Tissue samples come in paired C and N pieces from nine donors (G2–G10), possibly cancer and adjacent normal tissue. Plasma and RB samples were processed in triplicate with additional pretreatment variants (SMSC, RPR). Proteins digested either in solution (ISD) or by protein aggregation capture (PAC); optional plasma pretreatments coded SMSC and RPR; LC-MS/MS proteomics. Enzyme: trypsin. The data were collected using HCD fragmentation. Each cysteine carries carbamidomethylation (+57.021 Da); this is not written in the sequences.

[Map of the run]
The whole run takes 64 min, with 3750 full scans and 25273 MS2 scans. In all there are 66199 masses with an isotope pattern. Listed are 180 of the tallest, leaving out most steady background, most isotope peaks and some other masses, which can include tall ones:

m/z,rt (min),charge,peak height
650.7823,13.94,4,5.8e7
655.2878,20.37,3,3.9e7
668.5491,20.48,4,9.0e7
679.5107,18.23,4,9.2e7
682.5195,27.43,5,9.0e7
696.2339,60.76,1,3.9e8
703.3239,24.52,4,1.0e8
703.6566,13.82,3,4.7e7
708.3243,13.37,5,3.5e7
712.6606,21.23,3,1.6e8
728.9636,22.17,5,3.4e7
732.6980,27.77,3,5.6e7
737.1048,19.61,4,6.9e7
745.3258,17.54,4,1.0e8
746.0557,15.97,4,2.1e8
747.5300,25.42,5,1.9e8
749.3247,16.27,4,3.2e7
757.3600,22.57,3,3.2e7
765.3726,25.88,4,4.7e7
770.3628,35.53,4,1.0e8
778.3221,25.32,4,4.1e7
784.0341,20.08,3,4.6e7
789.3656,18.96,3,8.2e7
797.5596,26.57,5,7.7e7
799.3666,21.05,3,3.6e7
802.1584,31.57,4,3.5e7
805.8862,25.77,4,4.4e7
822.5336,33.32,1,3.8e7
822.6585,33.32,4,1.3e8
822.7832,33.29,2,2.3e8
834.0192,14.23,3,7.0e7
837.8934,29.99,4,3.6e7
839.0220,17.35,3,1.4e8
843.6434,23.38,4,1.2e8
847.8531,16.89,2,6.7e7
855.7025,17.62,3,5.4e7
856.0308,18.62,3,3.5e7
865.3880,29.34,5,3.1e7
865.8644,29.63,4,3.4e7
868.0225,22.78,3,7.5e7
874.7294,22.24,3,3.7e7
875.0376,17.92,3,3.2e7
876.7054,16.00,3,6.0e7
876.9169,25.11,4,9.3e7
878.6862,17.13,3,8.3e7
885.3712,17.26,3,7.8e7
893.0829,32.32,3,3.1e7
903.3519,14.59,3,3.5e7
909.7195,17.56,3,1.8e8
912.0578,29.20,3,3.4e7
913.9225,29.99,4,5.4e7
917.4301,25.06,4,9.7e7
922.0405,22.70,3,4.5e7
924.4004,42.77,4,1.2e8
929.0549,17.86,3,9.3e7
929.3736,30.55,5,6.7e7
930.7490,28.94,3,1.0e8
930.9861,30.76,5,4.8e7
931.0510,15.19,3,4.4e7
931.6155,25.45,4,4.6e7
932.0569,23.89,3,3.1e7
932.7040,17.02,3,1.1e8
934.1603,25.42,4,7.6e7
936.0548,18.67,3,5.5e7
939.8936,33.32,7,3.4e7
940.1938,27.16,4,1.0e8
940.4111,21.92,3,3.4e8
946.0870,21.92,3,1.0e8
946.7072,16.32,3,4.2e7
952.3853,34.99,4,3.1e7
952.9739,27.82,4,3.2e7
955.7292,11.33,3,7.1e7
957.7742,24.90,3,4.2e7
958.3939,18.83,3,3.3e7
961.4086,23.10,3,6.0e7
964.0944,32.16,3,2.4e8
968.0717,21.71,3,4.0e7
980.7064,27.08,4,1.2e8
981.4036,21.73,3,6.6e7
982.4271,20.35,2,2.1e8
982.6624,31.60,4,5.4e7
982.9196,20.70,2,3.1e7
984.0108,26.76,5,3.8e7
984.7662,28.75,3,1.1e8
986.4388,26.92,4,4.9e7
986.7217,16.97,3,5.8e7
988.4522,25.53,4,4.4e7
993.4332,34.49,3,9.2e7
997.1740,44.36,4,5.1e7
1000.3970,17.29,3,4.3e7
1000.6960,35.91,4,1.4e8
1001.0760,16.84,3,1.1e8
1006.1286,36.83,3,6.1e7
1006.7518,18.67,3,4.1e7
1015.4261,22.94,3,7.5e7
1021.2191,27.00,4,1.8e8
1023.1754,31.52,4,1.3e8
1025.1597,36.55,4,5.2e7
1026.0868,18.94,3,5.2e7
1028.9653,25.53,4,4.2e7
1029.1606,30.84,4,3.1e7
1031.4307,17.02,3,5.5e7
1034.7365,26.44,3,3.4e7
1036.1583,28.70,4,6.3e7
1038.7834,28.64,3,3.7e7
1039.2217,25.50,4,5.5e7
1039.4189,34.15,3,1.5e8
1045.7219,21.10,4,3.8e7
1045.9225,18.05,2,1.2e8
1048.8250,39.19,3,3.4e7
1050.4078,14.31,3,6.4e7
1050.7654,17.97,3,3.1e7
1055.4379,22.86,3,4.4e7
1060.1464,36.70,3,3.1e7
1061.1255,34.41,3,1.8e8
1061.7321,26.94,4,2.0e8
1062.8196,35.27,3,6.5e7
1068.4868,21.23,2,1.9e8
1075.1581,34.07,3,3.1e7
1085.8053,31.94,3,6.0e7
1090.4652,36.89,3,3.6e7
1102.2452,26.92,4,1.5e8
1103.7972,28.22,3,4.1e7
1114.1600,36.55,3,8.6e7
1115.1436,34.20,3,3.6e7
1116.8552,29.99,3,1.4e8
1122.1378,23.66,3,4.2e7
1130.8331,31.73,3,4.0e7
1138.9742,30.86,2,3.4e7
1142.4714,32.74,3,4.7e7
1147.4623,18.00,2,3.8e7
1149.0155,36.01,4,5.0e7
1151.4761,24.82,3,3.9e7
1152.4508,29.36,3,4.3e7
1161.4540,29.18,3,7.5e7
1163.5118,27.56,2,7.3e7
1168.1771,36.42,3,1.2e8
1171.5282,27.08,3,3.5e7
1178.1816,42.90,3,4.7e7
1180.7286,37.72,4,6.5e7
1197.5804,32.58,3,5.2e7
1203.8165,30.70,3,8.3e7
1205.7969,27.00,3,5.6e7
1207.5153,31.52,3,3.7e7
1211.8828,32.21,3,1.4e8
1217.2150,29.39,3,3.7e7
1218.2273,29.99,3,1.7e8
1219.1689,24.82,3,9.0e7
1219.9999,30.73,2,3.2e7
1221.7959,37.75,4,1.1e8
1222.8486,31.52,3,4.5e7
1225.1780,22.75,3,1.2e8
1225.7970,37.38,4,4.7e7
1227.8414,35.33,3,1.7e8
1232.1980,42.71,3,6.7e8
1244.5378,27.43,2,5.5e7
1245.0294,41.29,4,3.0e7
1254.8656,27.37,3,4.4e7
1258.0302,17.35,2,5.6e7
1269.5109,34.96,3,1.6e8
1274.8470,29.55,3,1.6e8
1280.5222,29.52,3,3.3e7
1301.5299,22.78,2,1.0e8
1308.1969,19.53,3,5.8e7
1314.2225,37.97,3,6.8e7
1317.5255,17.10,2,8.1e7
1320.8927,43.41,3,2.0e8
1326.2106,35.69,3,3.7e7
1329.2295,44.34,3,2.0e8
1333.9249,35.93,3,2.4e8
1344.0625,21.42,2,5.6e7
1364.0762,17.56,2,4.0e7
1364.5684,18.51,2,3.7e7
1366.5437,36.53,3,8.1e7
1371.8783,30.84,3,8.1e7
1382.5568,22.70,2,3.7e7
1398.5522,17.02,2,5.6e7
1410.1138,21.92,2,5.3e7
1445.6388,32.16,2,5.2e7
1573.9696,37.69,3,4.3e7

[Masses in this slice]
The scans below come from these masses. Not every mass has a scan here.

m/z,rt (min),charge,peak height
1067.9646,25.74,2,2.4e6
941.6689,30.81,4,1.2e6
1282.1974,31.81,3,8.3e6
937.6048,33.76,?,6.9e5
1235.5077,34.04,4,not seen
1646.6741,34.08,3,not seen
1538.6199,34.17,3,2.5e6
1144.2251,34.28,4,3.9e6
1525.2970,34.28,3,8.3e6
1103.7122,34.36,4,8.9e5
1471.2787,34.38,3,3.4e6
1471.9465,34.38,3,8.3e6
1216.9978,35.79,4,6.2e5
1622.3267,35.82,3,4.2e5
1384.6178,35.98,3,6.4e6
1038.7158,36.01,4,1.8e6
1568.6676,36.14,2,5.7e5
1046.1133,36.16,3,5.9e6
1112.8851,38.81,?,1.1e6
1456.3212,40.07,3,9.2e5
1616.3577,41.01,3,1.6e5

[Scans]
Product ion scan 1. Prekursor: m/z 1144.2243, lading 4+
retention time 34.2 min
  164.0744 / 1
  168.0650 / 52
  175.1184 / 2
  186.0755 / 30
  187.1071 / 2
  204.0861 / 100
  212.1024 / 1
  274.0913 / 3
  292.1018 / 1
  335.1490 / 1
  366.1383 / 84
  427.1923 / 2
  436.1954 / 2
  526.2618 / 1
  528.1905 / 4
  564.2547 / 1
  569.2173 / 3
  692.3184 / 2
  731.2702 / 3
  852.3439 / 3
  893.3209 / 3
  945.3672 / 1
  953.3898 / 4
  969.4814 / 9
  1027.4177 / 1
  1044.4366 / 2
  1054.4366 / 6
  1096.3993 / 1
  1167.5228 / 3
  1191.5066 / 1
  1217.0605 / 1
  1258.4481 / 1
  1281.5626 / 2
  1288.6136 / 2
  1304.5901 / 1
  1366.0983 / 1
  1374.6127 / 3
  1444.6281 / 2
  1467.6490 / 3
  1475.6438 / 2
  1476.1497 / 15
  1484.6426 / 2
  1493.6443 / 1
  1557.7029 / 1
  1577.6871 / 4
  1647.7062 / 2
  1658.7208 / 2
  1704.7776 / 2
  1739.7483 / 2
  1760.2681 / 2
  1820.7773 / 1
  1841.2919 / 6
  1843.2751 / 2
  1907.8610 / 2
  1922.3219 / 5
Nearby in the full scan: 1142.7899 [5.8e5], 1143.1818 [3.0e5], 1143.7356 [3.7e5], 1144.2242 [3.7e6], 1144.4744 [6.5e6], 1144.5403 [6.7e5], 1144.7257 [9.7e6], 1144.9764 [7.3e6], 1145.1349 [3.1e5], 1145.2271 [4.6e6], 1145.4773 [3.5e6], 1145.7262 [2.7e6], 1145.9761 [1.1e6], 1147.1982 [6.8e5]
Top candidate: DVGSCPNSQVFLYNLTTCQQTCR with an N-glycan of about 1826 Da, composition not settled
Confidence: probable
Fragment matches:
175.1184 y1
335.1490 y2
436.1954 y3
564.2547 y4
692.3184 y5
852.3439 y6
953.3898 y7
1054.4366 y8
1167.5228 y9
1281.5626 y10
1444.6281 y11
1557.7029 y12
1704.7776 y13
945.3672 b9
1044.4366 b10
1191.5066 b11
1304.5901 b12
1467.6490 b13
1027.4177 b10-NH3
187.1071 a2
168.0650 ox HexNAc-2H2O
186.0755 ox HexNAc-H2O
204.0861 ox HexNAc
366.1383 ox HexHexNAc
528.1905 ox Hex2HexNAc
1374.6127 Y0^2+
1476.1497 Y1^2+
1577.6871 Y2^2+
1658.7208 Y3^2+
1739.7483 Y4^2+
1820.7773 Y5^2+
212.1024 int PN
427.1923 int PNSQ
526.2618 int PNSQV

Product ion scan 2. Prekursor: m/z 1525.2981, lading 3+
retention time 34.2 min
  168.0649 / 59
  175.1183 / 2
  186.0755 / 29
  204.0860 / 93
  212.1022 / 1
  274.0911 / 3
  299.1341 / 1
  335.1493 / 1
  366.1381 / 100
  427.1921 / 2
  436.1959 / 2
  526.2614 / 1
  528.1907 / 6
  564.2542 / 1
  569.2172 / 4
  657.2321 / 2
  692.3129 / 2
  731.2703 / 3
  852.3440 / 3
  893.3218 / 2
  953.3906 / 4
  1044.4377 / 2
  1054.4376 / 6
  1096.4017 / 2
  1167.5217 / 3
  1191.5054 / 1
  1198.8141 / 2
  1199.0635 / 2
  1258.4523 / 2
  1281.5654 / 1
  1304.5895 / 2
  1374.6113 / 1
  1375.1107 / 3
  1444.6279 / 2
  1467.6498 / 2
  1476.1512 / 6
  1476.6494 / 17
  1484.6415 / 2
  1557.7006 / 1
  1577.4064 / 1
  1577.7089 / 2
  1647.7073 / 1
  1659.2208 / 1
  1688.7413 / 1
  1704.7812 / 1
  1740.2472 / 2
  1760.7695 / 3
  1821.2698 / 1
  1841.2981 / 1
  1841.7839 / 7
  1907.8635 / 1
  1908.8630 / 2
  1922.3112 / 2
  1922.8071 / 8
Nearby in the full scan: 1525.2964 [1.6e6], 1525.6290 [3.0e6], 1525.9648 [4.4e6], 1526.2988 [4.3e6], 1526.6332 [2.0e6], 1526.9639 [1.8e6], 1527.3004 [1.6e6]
Top candidate: DVGSCPNSQVFLYN(+1825.66)LTTCQQTCR
Confidence: probable
Fragment matches:
175.1183 y1
335.1493 y2
436.1959 y3
564.2542 y4
692.3129 y5
852.3440 y6
953.3906 y7
1054.4376 y8
1167.5217 y9
1281.5654 y10
1444.6279 y11
1557.7006 y12
1704.7812 y13
1044.4377 b10
1191.5054 b11
1304.5895 b12
1467.6498 b13
168.0649 ox HexNAc-2H2O
186.0755 ox HexNAc-H2O
204.0860 ox HexNAc
366.1381 ox HexHexNAc
528.1907 ox Hex2HexNAc
1374.6113 Y0^2+
1476.1512 Y1^2+
212.1022 int PN
299.1341 int PNS
427.1921 int PNSQ
526.2614 int PNSQV
1375.1107 Y0^2+ M+1
1476.6494 Y1^2+ M+1

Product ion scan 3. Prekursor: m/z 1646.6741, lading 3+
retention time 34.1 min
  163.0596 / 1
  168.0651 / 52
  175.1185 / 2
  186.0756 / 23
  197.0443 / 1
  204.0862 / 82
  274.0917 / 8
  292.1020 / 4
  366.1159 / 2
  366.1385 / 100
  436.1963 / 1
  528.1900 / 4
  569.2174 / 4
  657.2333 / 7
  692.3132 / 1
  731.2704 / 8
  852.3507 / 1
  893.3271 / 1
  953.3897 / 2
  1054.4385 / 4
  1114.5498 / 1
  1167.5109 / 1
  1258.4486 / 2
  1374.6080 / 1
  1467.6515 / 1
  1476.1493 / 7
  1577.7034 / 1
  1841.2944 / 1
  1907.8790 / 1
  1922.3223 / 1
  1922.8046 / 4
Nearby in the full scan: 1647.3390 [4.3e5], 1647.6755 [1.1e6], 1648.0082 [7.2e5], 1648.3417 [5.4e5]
Top candidate: DVGSCPNSQVFLYNLTTCQQTCR with an N-glycan of about 2190 Da, composition not settled
Confidence: probable
Fragment matches:
175.1185 y1
436.1963 y3
692.3132 y5
852.3507 y6
953.3897 y7
1054.4385 y8
1467.6515 b13
168.0651 ox HexNAc-2H2O
186.0756 ox HexNAc-H2O
204.0862 ox HexNAc
274.0917 ox NeuAc-H2O
292.1020 ox NeuAc
366.1385 ox HexHexNAc
528.1900 ox Hex2HexNAc
657.2333 ox HexHexNAcNeuAc
1374.6080 Y0^2+
1476.1493 Y1^2+

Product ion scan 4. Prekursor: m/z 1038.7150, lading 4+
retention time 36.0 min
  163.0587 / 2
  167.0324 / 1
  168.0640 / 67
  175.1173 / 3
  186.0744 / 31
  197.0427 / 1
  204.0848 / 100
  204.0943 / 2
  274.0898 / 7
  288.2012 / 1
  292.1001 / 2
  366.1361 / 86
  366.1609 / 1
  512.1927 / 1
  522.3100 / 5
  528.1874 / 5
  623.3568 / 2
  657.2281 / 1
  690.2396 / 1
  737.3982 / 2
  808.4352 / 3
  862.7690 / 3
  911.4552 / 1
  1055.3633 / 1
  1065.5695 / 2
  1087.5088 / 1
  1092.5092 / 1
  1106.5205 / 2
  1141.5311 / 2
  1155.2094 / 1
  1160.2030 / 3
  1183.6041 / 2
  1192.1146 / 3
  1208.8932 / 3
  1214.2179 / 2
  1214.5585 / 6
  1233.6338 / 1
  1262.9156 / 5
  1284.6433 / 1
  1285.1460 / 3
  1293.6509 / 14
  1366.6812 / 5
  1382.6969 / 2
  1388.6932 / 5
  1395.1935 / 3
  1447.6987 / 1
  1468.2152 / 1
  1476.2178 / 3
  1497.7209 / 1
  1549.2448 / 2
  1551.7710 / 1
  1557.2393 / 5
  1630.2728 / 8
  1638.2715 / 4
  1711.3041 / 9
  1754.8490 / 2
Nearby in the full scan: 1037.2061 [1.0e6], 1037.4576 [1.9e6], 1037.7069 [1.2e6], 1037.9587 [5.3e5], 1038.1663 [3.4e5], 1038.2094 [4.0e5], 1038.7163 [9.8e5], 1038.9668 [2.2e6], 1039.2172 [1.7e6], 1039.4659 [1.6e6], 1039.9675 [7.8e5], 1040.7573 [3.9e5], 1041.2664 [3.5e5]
Top candidate: LGLSFNSISAVDNGSLANTPHLR plus an N-glycan near 1769 Da; its composition is open
Confidence: probable
Fragment matches:
175.1173 y1
288.2012 y2
522.3100 y4
623.3568 y5
737.3982 y6
808.4352 y7
1065.5695 y10
1551.7710 y15
168.0640 ox HexNAc-2H2O
186.0744 ox HexNAc-H2O
204.0848 ox HexNAc
366.1361 ox HexHexNAc
512.1927 ox HexHexNAcFuc
528.1874 ox Hex2HexNAc
862.7690 Y1^3+
911.4552 Y1+Fuc^3+
1092.5092 Y5^3+
1192.1146 Y0^2+
1293.6509 Y1^2+
1366.6812 Y1+Fuc^2+
1395.1935 Y2^2+
1468.2152 Y2+Fuc^2+
1476.2178 Y3^2+
1557.2393 Y4^2+
1638.2715 Y5^2+

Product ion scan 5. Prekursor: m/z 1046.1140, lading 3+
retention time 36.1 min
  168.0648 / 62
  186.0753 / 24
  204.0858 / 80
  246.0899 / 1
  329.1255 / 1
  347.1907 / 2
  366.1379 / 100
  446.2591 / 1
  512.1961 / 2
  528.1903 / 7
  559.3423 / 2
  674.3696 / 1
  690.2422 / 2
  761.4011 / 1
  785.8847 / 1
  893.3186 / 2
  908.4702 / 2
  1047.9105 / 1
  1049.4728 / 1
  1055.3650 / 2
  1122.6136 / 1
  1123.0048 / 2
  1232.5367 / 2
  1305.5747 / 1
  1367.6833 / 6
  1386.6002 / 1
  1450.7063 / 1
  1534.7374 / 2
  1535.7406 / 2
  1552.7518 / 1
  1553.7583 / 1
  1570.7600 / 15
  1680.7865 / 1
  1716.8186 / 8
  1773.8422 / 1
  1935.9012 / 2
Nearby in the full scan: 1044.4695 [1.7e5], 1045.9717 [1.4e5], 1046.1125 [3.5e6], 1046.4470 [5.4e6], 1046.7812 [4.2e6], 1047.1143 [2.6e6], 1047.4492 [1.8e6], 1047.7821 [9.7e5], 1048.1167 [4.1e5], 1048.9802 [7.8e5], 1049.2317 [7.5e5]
Top candidate: N(+1768.64)MTLFSDLVAEK
Confidence: probable
Fragment matches:
347.1907 y3
446.2591 y4
559.3423 y5
674.3696 y6
761.4011 y7
908.4702 y8
246.0899 b2
329.1255 b3-H2O
168.0648 ox HexNAc-2H2O
186.0753 ox HexNAc-H2O
204.0858 ox HexNAc
366.1379 ox HexHexNAc
512.1961 ox HexHexNAcFuc
528.1903 ox Hex2HexNAc
785.8847 Y1^2+
1049.4728 Y4^2+
1367.6833 Y0
1570.7600 Y1
1716.8186 Y1+Fuc
1773.8422 Y2
1935.9012 Y3

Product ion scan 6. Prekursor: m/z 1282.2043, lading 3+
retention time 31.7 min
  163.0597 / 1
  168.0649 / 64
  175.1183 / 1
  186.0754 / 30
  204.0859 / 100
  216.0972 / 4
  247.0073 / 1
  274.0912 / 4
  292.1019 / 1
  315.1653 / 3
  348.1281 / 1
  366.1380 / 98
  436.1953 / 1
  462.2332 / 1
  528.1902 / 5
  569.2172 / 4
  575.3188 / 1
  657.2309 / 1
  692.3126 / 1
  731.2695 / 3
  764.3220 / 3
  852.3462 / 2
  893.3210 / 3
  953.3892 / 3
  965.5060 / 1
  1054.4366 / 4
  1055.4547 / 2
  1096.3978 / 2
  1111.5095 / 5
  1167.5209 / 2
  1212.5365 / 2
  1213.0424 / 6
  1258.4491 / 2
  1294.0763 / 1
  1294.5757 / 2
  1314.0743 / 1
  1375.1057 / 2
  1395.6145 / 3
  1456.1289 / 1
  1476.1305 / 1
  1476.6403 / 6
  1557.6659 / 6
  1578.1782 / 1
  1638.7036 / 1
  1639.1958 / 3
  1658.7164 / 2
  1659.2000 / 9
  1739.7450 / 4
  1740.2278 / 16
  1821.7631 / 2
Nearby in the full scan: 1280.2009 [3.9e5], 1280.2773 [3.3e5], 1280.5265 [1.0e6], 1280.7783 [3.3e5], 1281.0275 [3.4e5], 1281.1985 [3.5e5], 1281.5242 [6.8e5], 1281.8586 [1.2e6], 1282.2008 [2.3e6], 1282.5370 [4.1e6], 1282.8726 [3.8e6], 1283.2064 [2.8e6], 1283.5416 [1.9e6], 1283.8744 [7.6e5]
Top candidate: DVGSCPNSQVFLYNLTTCQQTCR carrying about 1095 Da of N-glycan of unsettled composition, taking the precursor as the M+1 isotope peak
Confidence: probable
Fragment matches:
175.1183 y1
436.1953 y3
692.3126 y5
852.3462 y6
953.3892 y7
1054.4366 y8
1167.5209 y9
168.0649 ox HexNAc-2H2O
186.0754 ox HexNAc-H2O
204.0859 ox HexNAc
366.1380 ox HexHexNAc
528.1902 ox Hex2HexNAc
1658.7164 Y3^2+
1739.7450 Y4^2+
216.0972 int SQ
315.1653 int SQV
462.2332 int SQVF

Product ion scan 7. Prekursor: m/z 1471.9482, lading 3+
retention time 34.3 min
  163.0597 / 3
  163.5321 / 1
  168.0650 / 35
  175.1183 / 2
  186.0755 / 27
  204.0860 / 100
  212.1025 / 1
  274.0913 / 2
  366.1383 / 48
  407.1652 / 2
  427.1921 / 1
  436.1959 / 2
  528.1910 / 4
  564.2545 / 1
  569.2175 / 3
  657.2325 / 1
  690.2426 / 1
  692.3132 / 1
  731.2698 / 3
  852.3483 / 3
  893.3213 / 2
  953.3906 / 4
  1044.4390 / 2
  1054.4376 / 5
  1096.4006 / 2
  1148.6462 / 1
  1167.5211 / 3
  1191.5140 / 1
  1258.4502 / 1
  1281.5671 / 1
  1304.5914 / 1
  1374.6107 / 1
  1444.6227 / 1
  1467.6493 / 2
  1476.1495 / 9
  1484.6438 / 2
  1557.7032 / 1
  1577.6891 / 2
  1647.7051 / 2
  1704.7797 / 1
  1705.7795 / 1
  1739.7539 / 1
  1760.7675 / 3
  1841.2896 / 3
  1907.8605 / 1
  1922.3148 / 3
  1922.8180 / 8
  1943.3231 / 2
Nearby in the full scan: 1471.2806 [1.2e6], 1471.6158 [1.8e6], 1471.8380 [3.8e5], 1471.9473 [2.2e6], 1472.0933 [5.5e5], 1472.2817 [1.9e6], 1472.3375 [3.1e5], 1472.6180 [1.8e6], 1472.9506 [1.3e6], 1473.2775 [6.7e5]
Top candidate: DVGSCPNSQVFLYN(+1663.61)LTTCQQTCR selected as M+2
Confidence: probable
Fragment matches:
175.1183 y1
436.1959 y3
564.2545 y4
692.3132 y5
852.3483 y6
953.3906 y7
1054.4376 y8
1167.5211 y9
1281.5671 y10
1444.6227 y11
1557.7032 y12
1704.7797 y13
1044.4390 b10
1191.5140 b11
1304.5914 b12
1467.6493 b13
168.0650 ox HexNAc-2H2O
186.0755 ox HexNAc-H2O
204.0860 ox HexNAc
366.1383 ox HexHexNAc
528.1910 ox Hex2HexNAc
1374.6107 Y0^2+
1476.1495 Y1^2+
1577.6891 Y2^2+
1739.7539 Y4^2+
212.1025 int PN
427.1921 int PNSQ
1705.7795 y13 M+1

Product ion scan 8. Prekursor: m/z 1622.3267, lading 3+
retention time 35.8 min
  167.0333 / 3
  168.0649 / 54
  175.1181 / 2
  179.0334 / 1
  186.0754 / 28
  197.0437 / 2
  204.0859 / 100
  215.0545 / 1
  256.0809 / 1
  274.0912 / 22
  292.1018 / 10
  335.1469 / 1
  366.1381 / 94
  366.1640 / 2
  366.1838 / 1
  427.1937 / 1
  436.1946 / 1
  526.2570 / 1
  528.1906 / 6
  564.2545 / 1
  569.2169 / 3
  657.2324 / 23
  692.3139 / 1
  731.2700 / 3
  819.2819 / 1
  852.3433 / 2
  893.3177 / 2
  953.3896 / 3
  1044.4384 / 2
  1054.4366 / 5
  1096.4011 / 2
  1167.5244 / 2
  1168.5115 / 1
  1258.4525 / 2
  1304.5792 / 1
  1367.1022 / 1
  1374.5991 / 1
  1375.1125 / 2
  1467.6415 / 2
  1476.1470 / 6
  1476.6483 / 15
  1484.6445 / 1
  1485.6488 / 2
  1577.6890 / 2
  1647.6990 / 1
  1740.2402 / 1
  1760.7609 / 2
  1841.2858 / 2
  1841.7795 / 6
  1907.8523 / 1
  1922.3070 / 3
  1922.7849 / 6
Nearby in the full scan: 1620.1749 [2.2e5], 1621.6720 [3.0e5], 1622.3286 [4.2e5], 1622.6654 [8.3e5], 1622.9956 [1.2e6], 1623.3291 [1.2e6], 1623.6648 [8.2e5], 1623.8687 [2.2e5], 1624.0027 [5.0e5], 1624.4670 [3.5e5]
Top candidate: DVGSCPNSQVFLYN(+2116.76)LTTCQQTCR
Confidence: probable
Fragment matches:
175.1181 y1
335.1469 y2
436.1946 y3
564.2545 y4
692.3139 y5
852.3433 y6
953.3896 y7
1054.4366 y8
1167.5244 y9
1044.4384 b10
1304.5792 b12
1467.6415 b13
168.0649 ox HexNAc-2H2O
186.0754 ox HexNAc-H2O
204.0859 ox HexNAc
274.0912 ox NeuAc-H2O
292.1018 ox NeuAc
366.1381 ox HexHexNAc
528.1906 ox Hex2HexNAc
657.2324 ox HexHexNAcNeuAc
1374.5991 Y0^2+
1476.1470 Y1^2+
1577.6890 Y2^2+
427.1937 int PNSQ
526.2570 int PNSQV
1375.1125 Y0^2+ M+1
1476.6483 Y1^2+ M+1

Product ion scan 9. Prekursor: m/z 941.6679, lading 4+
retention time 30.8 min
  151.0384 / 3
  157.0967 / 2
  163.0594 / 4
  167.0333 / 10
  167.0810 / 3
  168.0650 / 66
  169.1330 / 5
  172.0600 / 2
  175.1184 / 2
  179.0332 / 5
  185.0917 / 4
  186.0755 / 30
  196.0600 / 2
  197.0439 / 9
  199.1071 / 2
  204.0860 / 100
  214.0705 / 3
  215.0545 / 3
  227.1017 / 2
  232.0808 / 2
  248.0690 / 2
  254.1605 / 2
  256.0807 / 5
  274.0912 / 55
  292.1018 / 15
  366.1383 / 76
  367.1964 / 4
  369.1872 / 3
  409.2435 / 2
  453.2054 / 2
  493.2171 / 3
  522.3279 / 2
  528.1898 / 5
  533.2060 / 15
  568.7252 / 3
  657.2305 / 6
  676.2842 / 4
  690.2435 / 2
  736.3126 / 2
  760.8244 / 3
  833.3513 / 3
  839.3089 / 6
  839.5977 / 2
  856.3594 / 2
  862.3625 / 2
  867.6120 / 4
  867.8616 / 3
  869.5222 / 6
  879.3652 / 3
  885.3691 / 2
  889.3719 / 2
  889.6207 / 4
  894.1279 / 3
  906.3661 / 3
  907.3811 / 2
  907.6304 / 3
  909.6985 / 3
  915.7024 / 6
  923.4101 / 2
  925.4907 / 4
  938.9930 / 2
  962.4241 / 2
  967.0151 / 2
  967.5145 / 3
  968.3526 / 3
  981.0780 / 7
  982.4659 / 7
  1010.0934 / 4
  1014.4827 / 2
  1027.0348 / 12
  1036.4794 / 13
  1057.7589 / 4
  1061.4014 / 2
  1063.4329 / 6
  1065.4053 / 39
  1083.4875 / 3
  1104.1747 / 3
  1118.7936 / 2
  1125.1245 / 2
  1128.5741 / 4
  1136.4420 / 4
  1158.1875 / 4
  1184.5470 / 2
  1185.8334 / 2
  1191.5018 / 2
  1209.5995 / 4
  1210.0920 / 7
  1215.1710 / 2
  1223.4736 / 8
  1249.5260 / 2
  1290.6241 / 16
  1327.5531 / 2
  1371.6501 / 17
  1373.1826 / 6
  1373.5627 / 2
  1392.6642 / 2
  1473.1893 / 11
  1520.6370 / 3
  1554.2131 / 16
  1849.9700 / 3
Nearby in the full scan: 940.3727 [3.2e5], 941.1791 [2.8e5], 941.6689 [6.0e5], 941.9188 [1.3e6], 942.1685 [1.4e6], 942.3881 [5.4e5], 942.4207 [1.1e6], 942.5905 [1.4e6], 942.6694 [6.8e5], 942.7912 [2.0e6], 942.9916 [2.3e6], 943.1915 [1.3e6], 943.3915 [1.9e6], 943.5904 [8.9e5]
Top candidate: LSHDAN(+1913.68)ETLPLHLYVK
Confidence: probable
Fragment matches:
409.2435 y3
522.3279 y4
869.5222 y7
453.2054 b4
168.0650 ox HexNAc-2H2O
186.0755 ox HexNAc-H2O
204.0860 ox HexNAc
274.0912 ox NeuAc-H2O
292.1018 ox NeuAc
366.1383 ox HexHexNAc
528.1898 ox Hex2HexNAc
657.2305 ox HexHexNAcNeuAc
925.4907 Y0^2+
1027.0348 Y1^2+
1128.5741 Y2^2+
1209.5995 Y3^2+
1290.6241 Y4^2+
1371.6501 Y5^2+
1849.9700 Y0
1210.0920 Y3^2+ M+1

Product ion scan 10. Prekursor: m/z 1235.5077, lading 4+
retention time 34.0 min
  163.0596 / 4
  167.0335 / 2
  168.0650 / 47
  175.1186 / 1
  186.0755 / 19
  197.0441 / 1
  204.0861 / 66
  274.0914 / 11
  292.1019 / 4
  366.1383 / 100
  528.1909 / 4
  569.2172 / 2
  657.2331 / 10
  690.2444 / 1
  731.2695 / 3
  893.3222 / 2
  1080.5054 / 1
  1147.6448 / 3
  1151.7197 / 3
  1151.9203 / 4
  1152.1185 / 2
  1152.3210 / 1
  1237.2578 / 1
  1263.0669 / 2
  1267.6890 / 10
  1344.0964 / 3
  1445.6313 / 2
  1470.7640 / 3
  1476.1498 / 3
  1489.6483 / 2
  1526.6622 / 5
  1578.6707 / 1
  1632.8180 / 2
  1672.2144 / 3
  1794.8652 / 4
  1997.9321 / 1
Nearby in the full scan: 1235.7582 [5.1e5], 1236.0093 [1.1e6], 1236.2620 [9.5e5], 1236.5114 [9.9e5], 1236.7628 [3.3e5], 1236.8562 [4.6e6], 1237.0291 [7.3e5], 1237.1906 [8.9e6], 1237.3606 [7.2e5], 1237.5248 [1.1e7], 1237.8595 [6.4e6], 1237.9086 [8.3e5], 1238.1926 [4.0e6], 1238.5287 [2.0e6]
Top candidate: not identified

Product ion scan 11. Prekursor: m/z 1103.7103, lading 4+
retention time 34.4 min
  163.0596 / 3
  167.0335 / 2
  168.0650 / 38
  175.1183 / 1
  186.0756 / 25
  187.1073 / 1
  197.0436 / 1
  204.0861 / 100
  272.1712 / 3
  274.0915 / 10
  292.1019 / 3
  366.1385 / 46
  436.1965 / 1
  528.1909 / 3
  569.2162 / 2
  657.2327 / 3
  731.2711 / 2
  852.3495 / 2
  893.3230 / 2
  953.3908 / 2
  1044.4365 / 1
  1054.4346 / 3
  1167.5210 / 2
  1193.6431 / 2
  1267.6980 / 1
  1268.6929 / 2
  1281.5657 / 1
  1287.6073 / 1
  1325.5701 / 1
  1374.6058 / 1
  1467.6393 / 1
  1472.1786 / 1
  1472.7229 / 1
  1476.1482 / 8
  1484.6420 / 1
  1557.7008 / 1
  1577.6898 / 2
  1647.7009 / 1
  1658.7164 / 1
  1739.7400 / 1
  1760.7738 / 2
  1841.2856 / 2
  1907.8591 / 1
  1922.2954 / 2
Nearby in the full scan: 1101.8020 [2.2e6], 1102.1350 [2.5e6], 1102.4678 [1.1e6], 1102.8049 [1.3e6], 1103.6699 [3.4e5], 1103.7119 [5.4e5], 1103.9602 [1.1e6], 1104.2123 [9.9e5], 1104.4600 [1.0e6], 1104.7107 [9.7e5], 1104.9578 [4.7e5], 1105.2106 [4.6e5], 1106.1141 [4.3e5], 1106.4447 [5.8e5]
Top candidate: DVGSCPNSQVFLYNLTTCQQTCR carrying about 1664 Da of N-glycan of unsettled composition
Confidence: probable
Fragment matches:
175.1183 y1
436.1965 y3
852.3495 y6
953.3908 y7
1054.4346 y8
1167.5210 y9
1281.5657 y10
1557.7008 y12
1044.4365 b10
1467.6393 b13
187.1073 a2
168.0650 ox HexNAc-2H2O
186.0756 ox HexNAc-H2O
204.0861 ox HexNAc
366.1385 ox HexHexNAc
528.1909 ox Hex2HexNAc
1374.6058 Y0^2+
1476.1482 Y1^2+
1577.6898 Y2^2+
1658.7164 Y3^2+
1739.7400 Y4^2+

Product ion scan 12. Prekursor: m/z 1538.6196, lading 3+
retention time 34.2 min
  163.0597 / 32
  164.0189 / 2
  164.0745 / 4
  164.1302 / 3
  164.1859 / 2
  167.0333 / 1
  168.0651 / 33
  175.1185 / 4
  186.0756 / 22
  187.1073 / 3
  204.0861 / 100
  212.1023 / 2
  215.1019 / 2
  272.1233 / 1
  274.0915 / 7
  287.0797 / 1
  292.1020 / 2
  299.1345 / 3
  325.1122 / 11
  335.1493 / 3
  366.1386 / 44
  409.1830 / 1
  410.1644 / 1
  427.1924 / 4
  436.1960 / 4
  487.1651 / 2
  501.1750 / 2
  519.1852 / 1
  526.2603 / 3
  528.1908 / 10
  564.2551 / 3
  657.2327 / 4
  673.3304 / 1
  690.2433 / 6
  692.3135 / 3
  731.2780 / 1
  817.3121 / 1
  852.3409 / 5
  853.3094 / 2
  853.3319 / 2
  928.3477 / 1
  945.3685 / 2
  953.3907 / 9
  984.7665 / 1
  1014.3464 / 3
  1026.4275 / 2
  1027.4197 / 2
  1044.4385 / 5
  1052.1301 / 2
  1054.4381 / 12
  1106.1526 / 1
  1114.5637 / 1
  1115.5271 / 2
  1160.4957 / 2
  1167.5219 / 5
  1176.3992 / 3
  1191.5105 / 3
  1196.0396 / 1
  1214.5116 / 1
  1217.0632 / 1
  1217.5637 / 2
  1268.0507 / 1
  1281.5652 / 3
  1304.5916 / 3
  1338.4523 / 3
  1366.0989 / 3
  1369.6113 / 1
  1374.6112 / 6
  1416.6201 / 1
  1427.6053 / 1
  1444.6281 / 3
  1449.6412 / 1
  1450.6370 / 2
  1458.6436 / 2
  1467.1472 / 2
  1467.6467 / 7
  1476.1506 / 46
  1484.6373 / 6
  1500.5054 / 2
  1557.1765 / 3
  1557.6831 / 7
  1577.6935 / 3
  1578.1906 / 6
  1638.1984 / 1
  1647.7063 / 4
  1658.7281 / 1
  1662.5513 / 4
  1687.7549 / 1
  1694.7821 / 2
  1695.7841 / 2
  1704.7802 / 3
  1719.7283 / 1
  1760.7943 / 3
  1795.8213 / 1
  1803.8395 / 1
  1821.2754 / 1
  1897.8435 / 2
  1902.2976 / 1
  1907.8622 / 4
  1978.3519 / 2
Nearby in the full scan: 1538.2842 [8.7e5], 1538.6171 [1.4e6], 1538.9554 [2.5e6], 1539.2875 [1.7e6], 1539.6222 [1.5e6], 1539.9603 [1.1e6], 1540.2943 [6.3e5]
Top candidate: DVGSCPNSQVFLYNLTTCQQTCR with an N-glycan of about 1865 Da, composition not settled, taking the precursor as the M+1 isotope peak
Confidence: probable
Fragment matches:
175.1185 y1
335.1493 y2
436.1960 y3
564.2551 y4
692.3135 y5
852.3409 y6
953.3907 y7
1054.4381 y8
1167.5219 y9
1281.5652 y10
1444.6281 y11
1704.7802 y13
1803.8395 y14
1115.5271 y18^2+
215.1019 b2
272.1233 b3
519.1852 b5
817.3121 b8
945.3685 b9
1044.4385 b10
1191.5105 b11
1304.5916 b12
1467.6467 b13
1694.7821 b15
1795.8213 b16
1427.6053 y11-NH3
1687.7549 y13-NH3
501.1750 b5-H2O
928.3477 b9-NH3
1026.4275 b10-H2O
1027.4197 b10-NH3
1449.6412 b13-H2O
1450.6370 b13-NH3
187.1073 a2
168.0651 ox HexNAc-2H2O
186.0756 ox HexNAc-H2O
204.0861 ox HexNAc
366.1386 ox HexHexNAc
528.1908 ox Hex2HexNAc
1052.1301 Y2^3+
1106.1526 Y3^3+
1374.6112 Y0^2+
1476.1506 Y1^2+
1577.6935 Y2^2+
1658.7281 Y3^2+
212.1023 int PN
299.1345 int PNS
427.1924 int PNSQ
526.2603 int PNSQV
673.3304 int PNSQVF
1578.1906 Y2^2+ M+1
1695.7841 b15 M+1

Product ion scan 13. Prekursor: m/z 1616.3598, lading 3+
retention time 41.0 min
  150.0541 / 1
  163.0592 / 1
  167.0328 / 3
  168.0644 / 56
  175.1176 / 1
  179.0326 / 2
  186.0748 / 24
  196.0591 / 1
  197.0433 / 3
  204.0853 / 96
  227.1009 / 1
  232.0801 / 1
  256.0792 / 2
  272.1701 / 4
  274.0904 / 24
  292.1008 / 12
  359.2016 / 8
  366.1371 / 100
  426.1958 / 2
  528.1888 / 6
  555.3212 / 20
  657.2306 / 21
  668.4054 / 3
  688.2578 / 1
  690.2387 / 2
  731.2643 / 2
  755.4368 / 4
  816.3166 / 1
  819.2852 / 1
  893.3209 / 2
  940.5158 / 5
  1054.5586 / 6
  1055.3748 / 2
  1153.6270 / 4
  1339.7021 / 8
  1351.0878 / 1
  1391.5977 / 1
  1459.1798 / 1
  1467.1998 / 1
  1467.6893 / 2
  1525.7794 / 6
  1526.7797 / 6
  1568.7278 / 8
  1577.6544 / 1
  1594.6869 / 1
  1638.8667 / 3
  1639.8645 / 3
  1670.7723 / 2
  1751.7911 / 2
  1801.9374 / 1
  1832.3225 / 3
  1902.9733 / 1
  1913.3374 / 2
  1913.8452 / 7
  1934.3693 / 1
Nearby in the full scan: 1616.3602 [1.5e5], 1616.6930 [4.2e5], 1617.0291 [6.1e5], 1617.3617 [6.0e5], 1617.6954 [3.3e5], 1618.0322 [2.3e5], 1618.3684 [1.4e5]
Top candidate: no confident match

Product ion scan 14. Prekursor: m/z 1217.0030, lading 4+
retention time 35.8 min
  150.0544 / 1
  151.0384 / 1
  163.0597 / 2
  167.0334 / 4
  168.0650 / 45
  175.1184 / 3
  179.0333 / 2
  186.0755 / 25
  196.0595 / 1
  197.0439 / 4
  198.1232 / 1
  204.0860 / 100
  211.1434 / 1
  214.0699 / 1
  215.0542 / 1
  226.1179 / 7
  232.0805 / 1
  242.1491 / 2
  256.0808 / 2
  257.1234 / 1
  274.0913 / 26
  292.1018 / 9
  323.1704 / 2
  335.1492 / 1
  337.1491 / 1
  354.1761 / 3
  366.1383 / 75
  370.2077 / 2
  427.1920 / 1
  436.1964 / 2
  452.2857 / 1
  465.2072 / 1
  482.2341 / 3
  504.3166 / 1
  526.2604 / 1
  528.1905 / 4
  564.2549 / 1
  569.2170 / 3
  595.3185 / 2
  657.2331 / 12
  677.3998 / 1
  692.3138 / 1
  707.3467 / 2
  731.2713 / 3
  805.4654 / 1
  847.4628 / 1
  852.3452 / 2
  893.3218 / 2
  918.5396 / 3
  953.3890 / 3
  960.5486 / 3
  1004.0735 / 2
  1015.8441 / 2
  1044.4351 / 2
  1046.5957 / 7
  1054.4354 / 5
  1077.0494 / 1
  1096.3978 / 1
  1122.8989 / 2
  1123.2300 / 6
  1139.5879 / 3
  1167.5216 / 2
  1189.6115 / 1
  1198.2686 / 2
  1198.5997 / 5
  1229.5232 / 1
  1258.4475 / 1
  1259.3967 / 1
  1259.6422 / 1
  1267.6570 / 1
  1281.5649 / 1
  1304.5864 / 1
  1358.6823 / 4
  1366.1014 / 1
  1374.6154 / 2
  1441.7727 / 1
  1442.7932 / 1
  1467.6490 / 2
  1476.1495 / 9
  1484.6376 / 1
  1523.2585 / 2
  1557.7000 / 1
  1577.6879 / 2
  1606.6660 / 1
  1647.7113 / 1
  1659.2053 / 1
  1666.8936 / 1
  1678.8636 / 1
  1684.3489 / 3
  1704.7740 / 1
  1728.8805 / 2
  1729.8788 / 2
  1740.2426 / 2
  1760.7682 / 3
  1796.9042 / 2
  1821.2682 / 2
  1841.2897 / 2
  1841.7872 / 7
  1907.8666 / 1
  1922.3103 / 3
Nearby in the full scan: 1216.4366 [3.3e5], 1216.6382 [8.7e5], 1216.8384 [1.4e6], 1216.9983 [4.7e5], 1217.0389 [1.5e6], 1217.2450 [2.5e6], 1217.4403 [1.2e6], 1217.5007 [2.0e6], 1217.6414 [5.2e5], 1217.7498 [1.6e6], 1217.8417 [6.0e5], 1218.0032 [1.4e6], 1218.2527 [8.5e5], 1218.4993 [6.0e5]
Top candidate: DVGSCPNSQVFLYN(+2116.76)LTTCQQTCR
Confidence: probable
Fragment matches:
175.1184 y1
335.1492 y2
436.1964 y3
564.2549 y4
692.3138 y5
852.3452 y6
953.3890 y7
1054.4354 y8
1167.5216 y9
1281.5649 y10
1557.7000 y12
1704.7740 y13
1044.4351 b10
1304.5864 b12
1467.6490 b13
168.0650 ox HexNAc-2H2O
186.0755 ox HexNAc-H2O
204.0860 ox HexNAc
274.0913 ox NeuAc-H2O
292.1018 ox NeuAc
366.1383 ox HexHexNAc
528.1905 ox Hex2HexNAc
657.2331 ox HexHexNAcNeuAc
1374.6154 Y0^2+
1476.1495 Y1^2+
1577.6879 Y2^2+
257.1234 int QQ
427.1920 int PNSQ
526.2604 int PNSQV

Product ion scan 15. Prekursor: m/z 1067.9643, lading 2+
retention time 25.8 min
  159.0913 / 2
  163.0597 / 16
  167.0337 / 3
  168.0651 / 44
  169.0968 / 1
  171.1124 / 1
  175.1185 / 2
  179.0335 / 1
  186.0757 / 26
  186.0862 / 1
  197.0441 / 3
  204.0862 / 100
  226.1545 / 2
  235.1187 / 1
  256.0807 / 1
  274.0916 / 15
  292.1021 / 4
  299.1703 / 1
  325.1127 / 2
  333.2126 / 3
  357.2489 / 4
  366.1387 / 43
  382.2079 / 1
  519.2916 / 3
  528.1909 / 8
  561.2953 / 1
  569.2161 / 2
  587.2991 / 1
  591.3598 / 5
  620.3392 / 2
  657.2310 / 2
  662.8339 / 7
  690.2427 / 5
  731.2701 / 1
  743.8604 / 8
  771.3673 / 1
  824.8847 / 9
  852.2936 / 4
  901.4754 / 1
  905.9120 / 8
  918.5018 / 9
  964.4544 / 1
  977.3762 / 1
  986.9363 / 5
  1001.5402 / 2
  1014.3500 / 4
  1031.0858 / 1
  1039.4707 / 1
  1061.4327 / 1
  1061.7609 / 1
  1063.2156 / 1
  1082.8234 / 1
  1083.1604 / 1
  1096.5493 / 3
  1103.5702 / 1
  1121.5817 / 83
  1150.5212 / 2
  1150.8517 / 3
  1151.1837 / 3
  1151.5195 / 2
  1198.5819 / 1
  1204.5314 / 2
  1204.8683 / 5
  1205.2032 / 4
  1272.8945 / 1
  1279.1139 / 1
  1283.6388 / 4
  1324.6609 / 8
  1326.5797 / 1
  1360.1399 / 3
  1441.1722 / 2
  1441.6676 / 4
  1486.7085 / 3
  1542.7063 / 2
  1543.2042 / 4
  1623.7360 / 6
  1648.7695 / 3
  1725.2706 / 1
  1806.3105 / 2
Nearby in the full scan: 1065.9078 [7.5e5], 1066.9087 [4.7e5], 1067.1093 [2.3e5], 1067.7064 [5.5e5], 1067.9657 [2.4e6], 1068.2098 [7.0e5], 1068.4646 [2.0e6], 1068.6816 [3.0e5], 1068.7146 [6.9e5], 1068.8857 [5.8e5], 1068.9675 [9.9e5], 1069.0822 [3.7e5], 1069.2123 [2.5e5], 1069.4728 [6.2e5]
Top candidate: ANLTWSVK, glycosylated (about 1216 Da of glycan, composition uncertain)
Confidence: probable
Fragment matches:
333.2126 y3
519.2916 y4
620.3392 y5
186.0862 b2
299.1703 b3
382.2079 b4-H2O
168.0651 ox HexNAc-2H2O
186.0757 ox HexNAc-H2O
204.0862 ox HexNAc
366.1387 ox HexHexNAc
528.1909 ox Hex2HexNAc
561.2953 Y1^2+
662.8339 Y2^2+
743.8604 Y3^2+
824.8847 Y4^2+
905.9120 Y5^2+
918.5018 Y0
1121.5817 Y1
1324.6609 Y2
1486.7085 Y3
1648.7695 Y4
159.0913 immonium W

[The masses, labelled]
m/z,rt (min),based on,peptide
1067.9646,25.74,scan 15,"ANLTWSVK with an N-glycan of about 1216 Da, composition not settled"
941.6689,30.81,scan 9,LSHDAN(+1913.68)ETLPLHLYVK
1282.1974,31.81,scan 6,"DVGSCPNSQVFLYNLTTCQQTCR, glycosylated (about 1095 Da of glycan, composition uncertain), taking the precursor as the M+1 isotope peak"
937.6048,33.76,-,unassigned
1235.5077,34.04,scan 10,unassigned
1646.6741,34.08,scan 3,"DVGSCPNSQVFLYNLTTCQQTCR, glycosylated (about 2190 Da of glycan, composition uncertain)"
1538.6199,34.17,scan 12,"DVGSCPNSQVFLYNLTTCQQTCR plus an N-glycan near 1865 Da; its composition is open, taking the precursor as the M+1 isotope peak"
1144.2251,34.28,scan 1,DVGSCPNSQVFLYNLTTCQQTCR carrying about 1826 Da of N-glycan of unsettled composition
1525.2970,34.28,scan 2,DVGSCPNSQVFLYN(+1825.66)LTTCQQTCR
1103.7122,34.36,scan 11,DVGSCPNSQVFLYNLTTCQQTCR carrying about 1664 Da of N-glycan of unsettled composition
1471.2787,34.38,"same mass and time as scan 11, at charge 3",DVGSCPNSQVFLYNLTTCQQTCR carrying about 1664 Da of N-glycan of unsettled composition
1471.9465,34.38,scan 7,DVGSCPNSQVFLYN(+1663.61)LTTCQQTCR selected as M+2
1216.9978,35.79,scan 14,DVGSCPNSQVFLYN(+2116.76)LTTCQQTCR
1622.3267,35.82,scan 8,DVGSCPNSQVFLYN(+2116.76)LTTCQQTCR
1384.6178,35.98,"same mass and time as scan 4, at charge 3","LGLSFNSISAVDNGSLANTPHLR, glycosylated (about 1769 Da of glycan, composition uncertain)"
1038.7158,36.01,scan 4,"LGLSFNSISAVDNGSLANTPHLR with an N-glycan of about 1769 Da, composition not settled"
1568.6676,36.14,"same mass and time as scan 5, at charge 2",N(+1768.64)MTLFSDLVAEK
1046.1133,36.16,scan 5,N(+1768.64)MTLFSDLVAEK
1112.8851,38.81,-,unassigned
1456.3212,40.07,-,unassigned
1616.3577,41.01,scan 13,unassigned